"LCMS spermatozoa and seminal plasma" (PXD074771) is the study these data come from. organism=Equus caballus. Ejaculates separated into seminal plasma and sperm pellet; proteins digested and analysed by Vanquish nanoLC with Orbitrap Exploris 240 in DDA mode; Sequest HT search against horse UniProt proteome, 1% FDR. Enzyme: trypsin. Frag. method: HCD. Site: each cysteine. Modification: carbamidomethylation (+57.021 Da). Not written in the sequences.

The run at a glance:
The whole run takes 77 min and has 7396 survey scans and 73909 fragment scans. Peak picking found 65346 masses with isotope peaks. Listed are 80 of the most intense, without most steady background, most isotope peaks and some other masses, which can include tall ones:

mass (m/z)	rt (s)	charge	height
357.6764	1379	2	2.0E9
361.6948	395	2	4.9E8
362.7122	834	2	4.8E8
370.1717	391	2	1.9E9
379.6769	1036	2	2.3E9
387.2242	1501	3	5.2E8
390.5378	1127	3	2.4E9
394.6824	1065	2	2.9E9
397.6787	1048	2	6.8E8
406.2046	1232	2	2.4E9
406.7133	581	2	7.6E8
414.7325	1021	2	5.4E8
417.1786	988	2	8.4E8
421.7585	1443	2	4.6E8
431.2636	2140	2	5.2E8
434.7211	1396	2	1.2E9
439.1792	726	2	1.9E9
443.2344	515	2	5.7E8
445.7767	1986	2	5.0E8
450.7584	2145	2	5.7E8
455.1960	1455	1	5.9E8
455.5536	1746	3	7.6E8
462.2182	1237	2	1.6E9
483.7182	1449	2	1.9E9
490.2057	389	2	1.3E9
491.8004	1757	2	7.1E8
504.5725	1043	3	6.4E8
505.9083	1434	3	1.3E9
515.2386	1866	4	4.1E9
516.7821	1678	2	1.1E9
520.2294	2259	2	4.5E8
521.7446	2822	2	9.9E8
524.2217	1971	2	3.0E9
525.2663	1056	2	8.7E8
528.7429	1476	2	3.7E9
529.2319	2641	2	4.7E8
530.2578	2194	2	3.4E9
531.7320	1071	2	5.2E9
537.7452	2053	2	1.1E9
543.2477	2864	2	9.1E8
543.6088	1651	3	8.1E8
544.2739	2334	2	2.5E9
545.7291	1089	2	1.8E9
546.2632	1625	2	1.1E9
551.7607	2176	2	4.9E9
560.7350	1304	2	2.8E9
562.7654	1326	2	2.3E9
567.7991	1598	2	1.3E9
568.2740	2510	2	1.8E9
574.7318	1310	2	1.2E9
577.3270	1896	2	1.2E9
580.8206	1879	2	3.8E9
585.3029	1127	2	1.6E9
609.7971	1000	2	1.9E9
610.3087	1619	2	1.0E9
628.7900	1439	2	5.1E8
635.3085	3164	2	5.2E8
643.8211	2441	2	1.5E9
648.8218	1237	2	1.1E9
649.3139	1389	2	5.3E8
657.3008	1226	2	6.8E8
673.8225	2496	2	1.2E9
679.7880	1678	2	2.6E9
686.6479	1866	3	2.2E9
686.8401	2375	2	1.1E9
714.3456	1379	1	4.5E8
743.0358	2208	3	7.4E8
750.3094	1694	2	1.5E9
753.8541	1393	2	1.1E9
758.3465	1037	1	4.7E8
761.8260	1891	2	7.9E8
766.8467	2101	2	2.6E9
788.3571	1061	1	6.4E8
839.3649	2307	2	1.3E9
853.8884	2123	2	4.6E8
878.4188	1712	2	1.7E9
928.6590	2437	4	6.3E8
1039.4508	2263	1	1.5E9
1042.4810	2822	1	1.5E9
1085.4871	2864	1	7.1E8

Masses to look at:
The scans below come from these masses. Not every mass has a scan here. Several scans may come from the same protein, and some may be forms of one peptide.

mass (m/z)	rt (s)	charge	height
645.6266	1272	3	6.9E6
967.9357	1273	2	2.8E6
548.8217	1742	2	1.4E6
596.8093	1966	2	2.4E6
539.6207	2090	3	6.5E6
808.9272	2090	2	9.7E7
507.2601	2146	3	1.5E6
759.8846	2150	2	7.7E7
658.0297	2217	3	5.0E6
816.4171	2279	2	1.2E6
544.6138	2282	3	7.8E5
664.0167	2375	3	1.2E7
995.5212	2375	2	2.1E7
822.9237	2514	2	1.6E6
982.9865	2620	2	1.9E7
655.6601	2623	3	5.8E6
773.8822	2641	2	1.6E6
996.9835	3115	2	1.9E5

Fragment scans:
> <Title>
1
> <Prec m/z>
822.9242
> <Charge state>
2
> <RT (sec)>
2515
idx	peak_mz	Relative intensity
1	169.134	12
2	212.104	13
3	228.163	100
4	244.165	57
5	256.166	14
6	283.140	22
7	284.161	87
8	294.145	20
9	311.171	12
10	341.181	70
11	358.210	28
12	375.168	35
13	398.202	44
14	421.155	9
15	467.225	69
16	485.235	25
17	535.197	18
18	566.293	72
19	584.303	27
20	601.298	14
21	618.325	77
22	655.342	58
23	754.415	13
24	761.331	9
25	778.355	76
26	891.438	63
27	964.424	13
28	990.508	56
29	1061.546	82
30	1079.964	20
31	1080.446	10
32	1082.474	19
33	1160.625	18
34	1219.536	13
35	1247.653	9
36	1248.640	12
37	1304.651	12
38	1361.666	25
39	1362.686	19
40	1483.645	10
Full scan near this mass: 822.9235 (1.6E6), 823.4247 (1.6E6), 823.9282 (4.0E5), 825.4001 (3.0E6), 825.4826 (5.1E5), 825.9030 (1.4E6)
Fragment matches: y2 +PK 244.165; y3 +N 358.210; y5 +PY 618.325; y6 +C 778.355; y7 +L 891.438; y8 +V 990.508; y9 +A 1061.546; y10 +V 1160.625; y11 +S 1247.653; y12 +G 1304.651; b3 +[Formyl]-GVV 284.161; b4 +G 341.181; b5 +G 398.202; b6 +S 485.235; b7 +V 584.303; b8 +A 655.342; b9 +V 754.415; y5-NH3 601.298; y6-NH3 761.331; b6-H2O 467.225; b7-H2O 566.293; a3 256.166; internal-NP 212.104; internal-PYN 375.168; internal-CPY 421.155; internal-CPYN 535.197
Plausible peptides:
* [Formyl]-GVVGGSVAVLCPYNPK (confidence 90%)
Protein: Polymeric immunoglobulin receptor (PIGR, A0A9L0T780)

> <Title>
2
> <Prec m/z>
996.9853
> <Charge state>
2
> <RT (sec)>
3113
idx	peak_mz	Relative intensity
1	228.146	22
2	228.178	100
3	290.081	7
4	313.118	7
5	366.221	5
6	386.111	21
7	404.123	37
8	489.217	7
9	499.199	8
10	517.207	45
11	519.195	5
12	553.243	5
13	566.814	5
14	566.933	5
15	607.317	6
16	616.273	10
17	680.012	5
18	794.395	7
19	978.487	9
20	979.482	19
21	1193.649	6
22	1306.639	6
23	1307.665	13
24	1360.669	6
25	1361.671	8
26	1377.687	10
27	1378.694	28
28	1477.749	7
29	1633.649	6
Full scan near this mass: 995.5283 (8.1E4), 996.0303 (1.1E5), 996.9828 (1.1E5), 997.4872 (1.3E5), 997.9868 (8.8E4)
Fragment matches: y5 607.317; y8 +GQW 978.487; y11 +NTL 1306.639; y12 +A 1377.687; b2 +[Formyl]-TC 290.081; b3 +N 404.123; b4 +L 517.207; b5 +V 616.273; y12-NH3 1360.669; b3-H2O 386.111; b4-H2O 499.199; y12-NH3 iso1 1361.671
Plausible peptides:
* [Formyl]-TCNLVANTLGQWNQAFK (confidence 35%)
Protein: Polymeric immunoglobulin receptor (PIGR, A0A9L0T780), if the peptide is right

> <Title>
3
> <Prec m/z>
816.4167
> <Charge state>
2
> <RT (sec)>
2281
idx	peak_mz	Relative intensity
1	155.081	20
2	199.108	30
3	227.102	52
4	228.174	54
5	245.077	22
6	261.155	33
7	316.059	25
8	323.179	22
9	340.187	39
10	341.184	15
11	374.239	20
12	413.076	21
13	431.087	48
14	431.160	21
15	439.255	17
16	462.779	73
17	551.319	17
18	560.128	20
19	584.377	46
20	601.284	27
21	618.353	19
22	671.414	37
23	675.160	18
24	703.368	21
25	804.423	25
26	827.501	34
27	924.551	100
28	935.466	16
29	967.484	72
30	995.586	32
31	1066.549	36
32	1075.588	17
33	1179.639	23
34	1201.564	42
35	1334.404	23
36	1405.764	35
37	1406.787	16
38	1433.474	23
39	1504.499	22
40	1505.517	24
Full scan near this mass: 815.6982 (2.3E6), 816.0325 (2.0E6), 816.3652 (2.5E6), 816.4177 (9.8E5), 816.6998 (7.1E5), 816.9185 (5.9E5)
Fragment matches: y6 618.353; y8 +AD 804.423; y9 +Y 967.484; y10 +V 1066.549; y11 +L 1179.639; y13^2 +PE 703.368; b2 +PE 227.102; a2 199.108; internal-PEL 340.187; internal-PELV 439.255
Plausible peptides:
* PEPELVYADLGSSVR (confidence 90%)
Protein: Polymeric immunoglobulin receptor (PIGR, A0A9L0T780)

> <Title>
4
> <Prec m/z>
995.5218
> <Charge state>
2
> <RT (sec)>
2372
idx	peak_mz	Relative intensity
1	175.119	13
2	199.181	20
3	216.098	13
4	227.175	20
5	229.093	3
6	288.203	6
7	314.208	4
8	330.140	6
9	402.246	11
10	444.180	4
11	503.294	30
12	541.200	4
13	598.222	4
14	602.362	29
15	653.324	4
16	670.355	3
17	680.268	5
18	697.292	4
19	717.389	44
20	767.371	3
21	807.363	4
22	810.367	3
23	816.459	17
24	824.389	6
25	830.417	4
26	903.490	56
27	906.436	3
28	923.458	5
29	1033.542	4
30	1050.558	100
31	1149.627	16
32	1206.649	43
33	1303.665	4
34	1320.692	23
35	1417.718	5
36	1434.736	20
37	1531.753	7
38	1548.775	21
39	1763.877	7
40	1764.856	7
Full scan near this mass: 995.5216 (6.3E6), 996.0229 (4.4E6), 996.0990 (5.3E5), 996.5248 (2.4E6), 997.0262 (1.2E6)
Fragment matches: y1 +R 175.119; y2 +L 288.203; y3 +N 402.246; y4 +T 503.294; y5 +V 602.362; y6 +D 717.389; y7 +V 816.459; y8 +S 903.490; y9 +F 1050.558; y10 +V 1149.627; y11 +G 1206.649; y12 +N 1320.692; y13 +N 1434.736; y14 +N 1548.775; y16 +SQ 1763.877; b2 +IL 227.175; b3 +S 314.208; b6 +QNN 670.355; y12-NH3 1303.665; y13-NH3 1417.718; y14-NH3 1531.753; b6-NH3 653.324; b7-NH3 767.371; b8-NH3 824.389; b9-NH3 923.458; a2 199.181; internal-SQ 216.098; internal-NN 229.093; internal-SQN 330.140
Plausible peptides:
* ILSQNNNGVFSVDVTNLR (confidence 99%)
Protein: Polymeric immunoglobulin receptor (PIGR, A0A9L0T780)

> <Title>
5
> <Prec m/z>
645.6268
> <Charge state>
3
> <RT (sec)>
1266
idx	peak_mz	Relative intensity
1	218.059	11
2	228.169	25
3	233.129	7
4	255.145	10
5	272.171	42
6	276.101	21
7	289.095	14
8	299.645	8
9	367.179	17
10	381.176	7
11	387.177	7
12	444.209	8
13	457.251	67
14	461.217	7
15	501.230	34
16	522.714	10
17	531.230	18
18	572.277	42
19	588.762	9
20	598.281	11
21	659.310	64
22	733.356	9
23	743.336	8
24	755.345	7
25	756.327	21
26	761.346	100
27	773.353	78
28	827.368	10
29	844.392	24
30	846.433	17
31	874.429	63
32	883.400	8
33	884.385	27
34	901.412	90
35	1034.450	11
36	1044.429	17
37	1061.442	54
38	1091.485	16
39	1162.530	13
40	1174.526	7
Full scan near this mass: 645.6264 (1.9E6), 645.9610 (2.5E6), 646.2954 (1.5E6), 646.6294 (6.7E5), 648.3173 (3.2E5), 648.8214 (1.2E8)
Fragment matches: y2 +PR 272.171; y4 +GQ 457.251; y5 +D 572.277; y6 +S 659.310; y7 +N 773.353; y7^2 387.177; y8 +A 844.392; y9 +G 901.412; y10 +C 1061.442; y10^2 531.230; y11 +L 1174.526; b4 444.209; b5 +G 501.230; b6 +P 598.281; b6^2 299.645; b7 +Y 761.346; b7^2 381.176; b8 +L 874.429; b9 +C 1034.450; b10 +G 1091.485; y2-NH3 255.145; y7-H2O 755.345; y7-NH3 756.327; y8-NH3 827.368; y9-H2O 883.400; y9-NH3 884.385; y10-NH3^2 522.714; b7-H2O 743.336; a7 733.356; a8 846.433; internal-CG 218.059; internal-CGA 289.095
Plausible peptides:
* KEDAGPYLCGANSDGQPR (confidence 99%)
Protein: Polymeric immunoglobulin receptor (PIGR, A0A9L0T780)

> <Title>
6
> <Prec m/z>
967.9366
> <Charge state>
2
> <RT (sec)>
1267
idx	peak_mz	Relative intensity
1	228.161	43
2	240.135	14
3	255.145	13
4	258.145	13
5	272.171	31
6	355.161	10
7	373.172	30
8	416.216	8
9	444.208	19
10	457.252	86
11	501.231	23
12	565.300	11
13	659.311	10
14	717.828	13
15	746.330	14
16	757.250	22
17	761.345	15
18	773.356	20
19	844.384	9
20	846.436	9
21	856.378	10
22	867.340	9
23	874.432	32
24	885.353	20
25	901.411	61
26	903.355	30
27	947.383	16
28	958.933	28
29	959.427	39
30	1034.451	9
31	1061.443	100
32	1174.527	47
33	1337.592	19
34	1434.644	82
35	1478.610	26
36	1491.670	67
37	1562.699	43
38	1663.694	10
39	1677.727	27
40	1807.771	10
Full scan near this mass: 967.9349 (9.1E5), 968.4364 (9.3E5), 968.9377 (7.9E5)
The same neutral mass as scan 5, at another charge and at about the same time. The peaks in common include scan 5's y2, y4, y6, y7, y8, y9, y10 and y11.
Fragment matches: y2 +PR 272.171; y4 +GQ 457.252; y6 +SD 659.311; y7 +N 773.356; y8 +A 844.384; y9 +G 901.411; y10 +C 1061.443; y11 +L 1174.527; y12 +Y 1337.592; y13 +P 1434.644; y13^2 717.828; y14 +G 1491.670; y14^2 746.330; y15 +A 1562.699; y16 +D 1677.727; b2 +KE 258.145; b3 +D 373.172; b4 +A 444.208; b5 +G 501.231; b7 +PY 761.345; b8 +L 874.432; b9 +C 1034.451; b14 1478.610; b16 +GQ 1663.694; y2-NH3 255.145; b2-H2O 240.135; b3-H2O 355.161; a4 416.216; a8 846.436; precursor-H2O^2 958.933; precursor-NH3^2 959.427
Plausible peptides:
* KEDAGPYLCGANSDGQPR (confidence 99%)
Protein: Polymeric immunoglobulin receptor (PIGR, A0A9L0T780)

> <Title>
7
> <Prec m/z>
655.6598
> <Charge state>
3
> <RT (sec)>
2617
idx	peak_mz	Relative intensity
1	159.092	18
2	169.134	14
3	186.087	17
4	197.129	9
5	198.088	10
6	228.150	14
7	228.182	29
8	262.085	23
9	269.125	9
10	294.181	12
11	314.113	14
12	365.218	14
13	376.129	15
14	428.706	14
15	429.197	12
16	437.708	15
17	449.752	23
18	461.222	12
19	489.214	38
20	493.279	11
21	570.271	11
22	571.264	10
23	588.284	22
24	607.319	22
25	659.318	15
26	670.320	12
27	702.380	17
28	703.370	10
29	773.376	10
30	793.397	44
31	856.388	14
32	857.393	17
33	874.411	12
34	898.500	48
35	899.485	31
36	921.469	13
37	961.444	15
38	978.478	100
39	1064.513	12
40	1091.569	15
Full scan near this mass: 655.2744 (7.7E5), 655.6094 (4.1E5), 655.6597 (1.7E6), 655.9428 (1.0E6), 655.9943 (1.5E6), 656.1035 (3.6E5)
Fragment matches: y2 +FK 294.181; y3 +A 365.218; y4 +Q 493.279; y5 +N 607.319; y6 +W 793.397; y7 +Q 921.469; y8 +G 978.478; y9 +L 1091.569; b2 +TC 262.085; b3 +N 376.129; b4 +L 489.214; b5 +V 588.284; b6 +A 659.318; b8 +NT 874.411; y8-NH3 961.444; b5-H2O 570.271; b5-NH3 571.264; b8-H2O 856.388; b8-NH3 857.393; internal-AN 186.087; imm W 159.092
Plausible peptides:
* TCNLVANTLGQWNQAFK (confidence 99%)
Protein: Polymeric immunoglobulin receptor (PIGR, A0A9L0T780)

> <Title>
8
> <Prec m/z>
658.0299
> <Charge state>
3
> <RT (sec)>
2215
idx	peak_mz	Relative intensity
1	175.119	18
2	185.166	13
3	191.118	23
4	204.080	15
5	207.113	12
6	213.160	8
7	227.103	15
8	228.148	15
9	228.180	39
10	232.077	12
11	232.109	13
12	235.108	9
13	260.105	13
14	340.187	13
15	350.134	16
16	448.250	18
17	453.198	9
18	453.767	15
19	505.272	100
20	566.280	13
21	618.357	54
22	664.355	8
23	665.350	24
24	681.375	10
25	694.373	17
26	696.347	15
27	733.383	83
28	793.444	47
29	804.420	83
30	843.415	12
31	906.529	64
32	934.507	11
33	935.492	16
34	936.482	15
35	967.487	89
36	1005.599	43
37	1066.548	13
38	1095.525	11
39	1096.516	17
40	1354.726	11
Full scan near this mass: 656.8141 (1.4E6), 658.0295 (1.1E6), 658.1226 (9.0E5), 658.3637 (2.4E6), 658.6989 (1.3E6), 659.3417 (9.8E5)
Compared with scan 3, this peptide measures about 340.25 Da heavier. Shared peaks include scan 3's y6, y8, y9 and y10.
Fragment matches: y1 +R 175.119; y4 +SSV 448.250; y5 +G 505.272; y6 +L 618.357; y7 +D 733.383; y8 +A 804.420; y9 +Y 967.487; y10 +V 1066.548; b2 +VL 213.160; b7 793.444; b8 +L 906.529; b8^2 453.767; b9 +V 1005.599; b12 +YAD 1354.726; a2 185.166; internal-YA-CO 207.113; internal-PE 227.103; internal-YA 235.108; internal-PEL 340.187; internal-YAD 350.134; internal-PEPE 453.198; internal-PEPEL 566.280; internal-PEPELV 665.350
Plausible peptides:
* VLKPEPELVYADLGSSVR (confidence 99%)
Protein: Polymeric immunoglobulin receptor (PIGR, A0A9L0T780)

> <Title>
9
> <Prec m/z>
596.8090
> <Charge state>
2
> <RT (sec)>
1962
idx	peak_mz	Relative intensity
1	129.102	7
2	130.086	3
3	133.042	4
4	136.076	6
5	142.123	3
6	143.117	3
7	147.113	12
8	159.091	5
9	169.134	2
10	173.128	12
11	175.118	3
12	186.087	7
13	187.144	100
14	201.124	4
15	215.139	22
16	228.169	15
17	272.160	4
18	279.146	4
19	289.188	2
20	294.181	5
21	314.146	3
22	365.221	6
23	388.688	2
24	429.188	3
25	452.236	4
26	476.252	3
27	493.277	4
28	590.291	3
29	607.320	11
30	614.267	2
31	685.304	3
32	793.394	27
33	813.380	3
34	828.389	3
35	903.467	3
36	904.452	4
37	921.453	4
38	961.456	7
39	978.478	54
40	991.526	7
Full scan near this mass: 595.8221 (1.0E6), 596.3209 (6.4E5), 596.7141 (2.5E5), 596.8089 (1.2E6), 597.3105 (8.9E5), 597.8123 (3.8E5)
Against scan 7, the neutral mass is about 772.35 Da lighter. The peaks in common include that scan's y2, y3, y4, y5, y6, y7 and y8.
Fragment matches: y1 +K 147.113; y2 +F 294.181; y3 +A 365.221; y4 +Q 493.277; y5 +N 607.320; y6 +W 793.394; y7 +Q 921.453; y8 +G 978.478; b2 +TL 215.139; b3 +G 272.160; y1-H2O 129.102; y1-NH3 130.086; y4-NH3 476.252; y5-NH3 590.291; y6-NH3^2 388.688; y8-NH3 961.456; a2 187.144; internal-GQ 186.087; internal-NQA 314.146; internal-QWN 429.188; imm W 159.091
Plausible peptides:
* TLGQWNQAFK (confidence 99%)
Protein: Polymeric immunoglobulin receptor (PIGR, A0A9L0T780)

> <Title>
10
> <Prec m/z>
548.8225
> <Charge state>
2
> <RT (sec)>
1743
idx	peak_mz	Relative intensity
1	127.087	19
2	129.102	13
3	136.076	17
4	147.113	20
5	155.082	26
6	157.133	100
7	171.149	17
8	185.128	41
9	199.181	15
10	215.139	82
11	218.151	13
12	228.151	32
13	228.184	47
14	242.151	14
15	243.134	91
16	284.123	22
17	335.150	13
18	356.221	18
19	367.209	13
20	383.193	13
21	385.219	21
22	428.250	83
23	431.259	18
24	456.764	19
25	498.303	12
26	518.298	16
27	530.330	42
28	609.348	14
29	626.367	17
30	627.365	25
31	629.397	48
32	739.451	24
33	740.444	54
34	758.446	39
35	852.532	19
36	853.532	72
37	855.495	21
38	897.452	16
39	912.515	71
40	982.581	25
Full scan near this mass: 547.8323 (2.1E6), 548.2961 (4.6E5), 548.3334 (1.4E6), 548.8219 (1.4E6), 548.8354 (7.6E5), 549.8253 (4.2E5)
Fragment matches: y1 +K 147.113; y2 +A 218.151; y4 +NV 431.259; y5 +V 530.330; y6 +V 629.397; y7 +E 758.446; y8 +P 855.495; y8^2 428.250; y9 +G 912.515; y9^2 456.764; b2 +AL 185.128; b3 +G 242.151; y1-H2O 129.102; a2 157.133; internal-GP-CO 127.087; internal-GP 155.082; internal-GPE 284.123; internal-GPEV 383.193
Plausible peptides:
* ALGPEVVNVAK (confidence 99%)
Protein: Polymeric immunoglobulin receptor (PIGR, A0A9L0T780)

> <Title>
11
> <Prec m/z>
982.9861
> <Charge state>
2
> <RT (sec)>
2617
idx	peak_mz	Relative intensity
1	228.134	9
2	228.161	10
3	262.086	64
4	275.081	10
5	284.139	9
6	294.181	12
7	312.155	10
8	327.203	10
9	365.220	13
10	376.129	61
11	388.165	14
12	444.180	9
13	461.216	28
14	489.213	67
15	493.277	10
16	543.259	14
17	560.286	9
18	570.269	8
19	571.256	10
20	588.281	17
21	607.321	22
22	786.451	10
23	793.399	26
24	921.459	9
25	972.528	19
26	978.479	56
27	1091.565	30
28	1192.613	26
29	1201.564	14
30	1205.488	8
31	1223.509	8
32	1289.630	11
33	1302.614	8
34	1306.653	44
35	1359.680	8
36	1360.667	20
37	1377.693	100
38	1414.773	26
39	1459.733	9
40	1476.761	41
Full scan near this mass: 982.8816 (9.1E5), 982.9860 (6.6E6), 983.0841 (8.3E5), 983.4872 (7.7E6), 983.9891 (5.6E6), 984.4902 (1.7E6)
The same neutral mass as scan 7, in a different charge state and at about the same time. The peaks in common include that scan's y2, y3, y4, y5, y6, y7, y8 and y9.
Fragment matches: y2 +FK 294.181; y3 +A 365.220; y4 +Q 493.277; y5 +N 607.321; y6 +W 793.399; y7 +Q 921.459; y8 +G 978.479; y9 +L 1091.565; y10 +T 1192.613; y11 +N 1306.653; y12 +A 1377.693; y13 +V 1476.761; b2 +TC 262.086; b3 +N 376.129; b4 +L 489.213; b5 +V 588.281; y11-NH3 1289.630; y12-H2O 1359.680; y12-NH3 1360.667; y13-NH3 1459.733; b5-H2O 570.269; b5-NH3 571.256; a4 461.216; a5 560.286; internal-NL 228.134; internal-CN 275.081; internal-NLV 327.203; internal-CNL 388.165
Plausible peptides:
* TCNLVANTLGQWNQAFK (confidence 99%)
Protein: Polymeric immunoglobulin receptor (PIGR, A0A9L0T780)

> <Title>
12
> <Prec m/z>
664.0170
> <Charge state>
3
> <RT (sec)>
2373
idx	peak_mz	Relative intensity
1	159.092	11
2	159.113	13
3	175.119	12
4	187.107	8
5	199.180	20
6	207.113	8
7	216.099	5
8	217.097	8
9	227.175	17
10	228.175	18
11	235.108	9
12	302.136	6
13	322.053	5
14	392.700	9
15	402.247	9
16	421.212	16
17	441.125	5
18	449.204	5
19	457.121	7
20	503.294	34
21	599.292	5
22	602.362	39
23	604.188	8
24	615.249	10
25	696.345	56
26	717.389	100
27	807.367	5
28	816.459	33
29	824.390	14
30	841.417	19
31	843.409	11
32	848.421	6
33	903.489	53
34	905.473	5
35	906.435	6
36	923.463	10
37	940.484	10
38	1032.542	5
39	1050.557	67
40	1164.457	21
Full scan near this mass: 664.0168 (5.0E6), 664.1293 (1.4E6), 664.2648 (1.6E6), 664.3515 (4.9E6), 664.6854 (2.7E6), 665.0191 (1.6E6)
The same neutral mass as scan 4, in a different charge state and at about the same time. The peaks in common include that scan's y1, y3, y4, y5, y6, y7, y8 and y9.
Fragment matches: y1 +R 175.119; y3 +NL 402.247; y4 +T 503.294; y5 +V 602.362; y6 +D 717.389; y7 +V 816.459; y8 +S 903.489; y9 +F 1050.557; b2 +IL 227.175; b8 841.417; b9 +V 940.484; y9-H2O 1032.542; b8-NH3 824.390; b9-NH3 923.463; a2 199.180; internal-SV-CO 159.113; internal-SV 187.107; internal-FS-CO 207.113; internal-SQ 216.099; internal-FS-H2O 217.097; internal-FS 235.108; internal-SVD 302.136; internal-FSVD 449.204
Plausible peptides:
* ILSQNNNGVFSVDVTNLR (confidence 99%)
Protein: Polymeric immunoglobulin receptor (PIGR, A0A9L0T780)

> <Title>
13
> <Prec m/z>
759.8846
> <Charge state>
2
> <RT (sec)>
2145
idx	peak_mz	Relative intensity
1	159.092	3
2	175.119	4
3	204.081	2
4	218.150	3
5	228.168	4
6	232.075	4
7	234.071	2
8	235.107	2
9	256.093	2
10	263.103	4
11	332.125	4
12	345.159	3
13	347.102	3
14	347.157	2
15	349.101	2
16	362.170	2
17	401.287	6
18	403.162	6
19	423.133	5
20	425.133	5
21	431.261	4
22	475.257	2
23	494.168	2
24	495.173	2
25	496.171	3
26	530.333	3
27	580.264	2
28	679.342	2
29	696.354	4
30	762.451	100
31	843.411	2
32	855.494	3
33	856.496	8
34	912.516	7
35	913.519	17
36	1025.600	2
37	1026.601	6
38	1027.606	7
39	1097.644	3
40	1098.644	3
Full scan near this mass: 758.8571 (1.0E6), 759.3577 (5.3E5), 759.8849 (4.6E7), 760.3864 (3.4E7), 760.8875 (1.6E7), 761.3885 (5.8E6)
Against scan 10, the neutral mass is about 422.12 Da heavier. Shared peaks include that scan's y2, y4, y5, y8 and y9.
Fragment matches: y2 +AK 218.150; y4 +NV 431.261; y5 +V 530.333; y8 +PEV 855.494; y9 +G 912.516; y10 +L 1025.600; b2 +FD 263.103; b3 +C 423.133; b4 +A 494.168; a2 235.107
Plausible peptides:
* FDCALGPEVVNVAK (confidence 90%)
Protein: Polymeric immunoglobulin receptor (PIGR, A0A9L0T780)

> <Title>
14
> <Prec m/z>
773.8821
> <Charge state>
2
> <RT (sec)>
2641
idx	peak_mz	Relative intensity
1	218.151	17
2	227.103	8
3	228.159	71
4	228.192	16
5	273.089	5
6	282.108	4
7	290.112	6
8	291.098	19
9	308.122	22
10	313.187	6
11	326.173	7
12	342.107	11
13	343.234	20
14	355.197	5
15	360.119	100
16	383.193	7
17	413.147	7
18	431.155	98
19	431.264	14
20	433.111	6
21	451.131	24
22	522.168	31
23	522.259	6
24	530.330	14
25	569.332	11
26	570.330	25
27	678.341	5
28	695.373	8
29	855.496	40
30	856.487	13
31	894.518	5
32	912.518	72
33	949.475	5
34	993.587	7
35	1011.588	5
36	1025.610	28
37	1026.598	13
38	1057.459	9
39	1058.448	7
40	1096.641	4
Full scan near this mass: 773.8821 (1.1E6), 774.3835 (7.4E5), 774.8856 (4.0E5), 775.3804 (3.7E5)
Relative to scan 13, this peptide measures about 28.00 Da heavier. Recurring here: scan 13's y2, y4, y5, y8, y9 and y10. Moved by the same mass: scan 13's b2 to 291.098, b3 to 451.131, b4 to 522.168.
Fragment matches: y2 +AK 218.151; y4 +NV 431.264; y5 +V 530.330; y8 +PEV 855.496; y9 +G 912.518; y10 +L 1025.610; y11 +A 1096.641; b2 +[Formyl]-FD 291.098; b3 +C 451.131; b4 +A 522.168; b2-H2O 273.089; internal-VVN 313.187; internal-PEV 326.173; internal-GPEV 383.193
Plausible peptides:
* [Formyl]-FDCALGPEVVNVAK (confidence 85%)
Protein: Polymeric immunoglobulin receptor (PIGR, A0A9L0T780)

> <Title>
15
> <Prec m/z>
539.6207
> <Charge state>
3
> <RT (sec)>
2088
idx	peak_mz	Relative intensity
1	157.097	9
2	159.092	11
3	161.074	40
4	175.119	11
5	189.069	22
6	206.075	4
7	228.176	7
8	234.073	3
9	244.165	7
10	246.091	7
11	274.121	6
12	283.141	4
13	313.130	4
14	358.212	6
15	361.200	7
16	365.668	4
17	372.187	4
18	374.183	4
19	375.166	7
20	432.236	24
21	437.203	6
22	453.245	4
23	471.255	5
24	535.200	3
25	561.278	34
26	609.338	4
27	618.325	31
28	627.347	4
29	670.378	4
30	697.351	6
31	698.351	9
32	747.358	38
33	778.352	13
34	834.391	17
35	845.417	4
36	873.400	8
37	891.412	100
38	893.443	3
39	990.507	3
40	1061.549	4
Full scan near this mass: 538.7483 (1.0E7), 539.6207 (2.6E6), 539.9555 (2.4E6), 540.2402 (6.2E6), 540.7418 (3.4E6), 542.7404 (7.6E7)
Compared with scan 1, this peptide measures about 27.99 Da lighter. The peaks in common include scan 1's y2, y3, y5, y6, y8 and y9. Shifted by that mass: that scan's b8 to 627.347.
Fragment matches: y2 +PK 244.165; y3 +N 358.212; y5 +PY 618.325; y6 +C 778.352; y8 +VL 990.507; y9 +A 1061.549; b2 +GV 157.097; b8 627.347; b8-H2O 609.338
Plausible peptides:
* GVVGGSVAVLCPYNPK (confidence 90%)
Protein: Polymeric immunoglobulin receptor (PIGR, A0A9L0T780)
Looks chimeric with: GMGSWEAWR/2 at m/z 540.24, with y1 175.119; b2 189.069; b3 246.091; y2 361.200; y3 432.236; y4 561.278; y5 747.358; y6 834.391; y7 891.412

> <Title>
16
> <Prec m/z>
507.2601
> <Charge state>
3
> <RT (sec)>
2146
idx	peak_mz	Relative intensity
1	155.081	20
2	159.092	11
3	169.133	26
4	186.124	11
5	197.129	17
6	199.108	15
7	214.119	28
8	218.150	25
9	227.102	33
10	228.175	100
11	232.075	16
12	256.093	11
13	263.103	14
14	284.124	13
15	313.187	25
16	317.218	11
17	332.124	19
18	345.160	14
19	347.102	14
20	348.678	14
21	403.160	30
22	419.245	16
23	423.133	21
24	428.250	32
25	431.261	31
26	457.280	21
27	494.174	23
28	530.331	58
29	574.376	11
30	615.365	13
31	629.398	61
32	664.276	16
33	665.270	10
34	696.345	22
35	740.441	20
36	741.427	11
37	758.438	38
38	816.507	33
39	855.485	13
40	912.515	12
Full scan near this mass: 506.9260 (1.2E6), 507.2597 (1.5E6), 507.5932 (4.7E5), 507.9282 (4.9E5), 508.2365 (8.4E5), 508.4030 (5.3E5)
Fragment matches: y2 +AK 218.150; y3 +V 317.218; y4 +N 431.261; y5 +V 530.331; y6 +V 629.398; y7 +E 758.438; y8^2 +P 428.250; y9 +G 912.515; b2 +FD 263.103; b3 +C 423.133; b4 +A 494.174; b6 +LG 664.276; y8-H2O^2 419.245; internal-GP 155.081; internal-VN-CO 186.124; internal-PE-CO 199.108; internal-VN 214.119; internal-PE 227.102; internal-CA 232.075; internal-GPE 284.124; internal-VVN 313.187; internal-CAL 345.160; internal-DCA 347.102
Plausible peptides:
* FDCALGPEVVNVAK as its M+1 isotope (confidence 99%)
Protein: Polymeric immunoglobulin receptor (PIGR, A0A9L0T780)

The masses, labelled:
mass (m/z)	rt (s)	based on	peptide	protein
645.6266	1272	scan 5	KEDAGPYLCGANSDGQPR	PIGR
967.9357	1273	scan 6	KEDAGPYLCGANSDGQPR	PIGR
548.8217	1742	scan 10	ALGPEVVNVAK	PIGR
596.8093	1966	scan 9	TLGQWNQAFK	PIGR
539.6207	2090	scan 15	GVVGGSVAVLCPYNPK	PIGR
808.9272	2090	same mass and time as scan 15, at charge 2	GVVGGSVAVLCPYNPK	PIGR
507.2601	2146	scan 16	FDCALGPEVVNVAK as its M+1 isotope	PIGR
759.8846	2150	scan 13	FDCALGPEVVNVAK	PIGR
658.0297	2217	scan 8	VLKPEPELVYADLGSSVR	PIGR
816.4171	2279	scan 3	PEPELVYADLGSSVR	PIGR
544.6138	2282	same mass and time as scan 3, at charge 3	PEPELVYADLGSSVR	PIGR
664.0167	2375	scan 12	ILSQNNNGVFSVDVTNLR	PIGR
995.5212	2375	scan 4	ILSQNNNGVFSVDVTNLR	PIGR
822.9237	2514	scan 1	[Formyl]-GVVGGSVAVLCPYNPK	PIGR
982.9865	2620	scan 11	TCNLVANTLGQWNQAFK	PIGR
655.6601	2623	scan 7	TCNLVANTLGQWNQAFK	PIGR
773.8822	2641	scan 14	[Formyl]-FDCALGPEVVNVAK	PIGR
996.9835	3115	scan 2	[Formyl]-TCNLVANTLGQWNQAFK (only a guess)	PIGR, if the peptide is right

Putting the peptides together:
- Scans 1, 3, 4, 5, 6, 7, 8, 9, 10, 11, 12, 13, 14, 15 and 16: 9 peptides of Polymeric immunoglobulin receptor (PIGR, A0A9L0T780). These scans cover residues 338-369, 379-395, 398-433 and 460-475 of its 862 residues. Scan 2 may belong here too.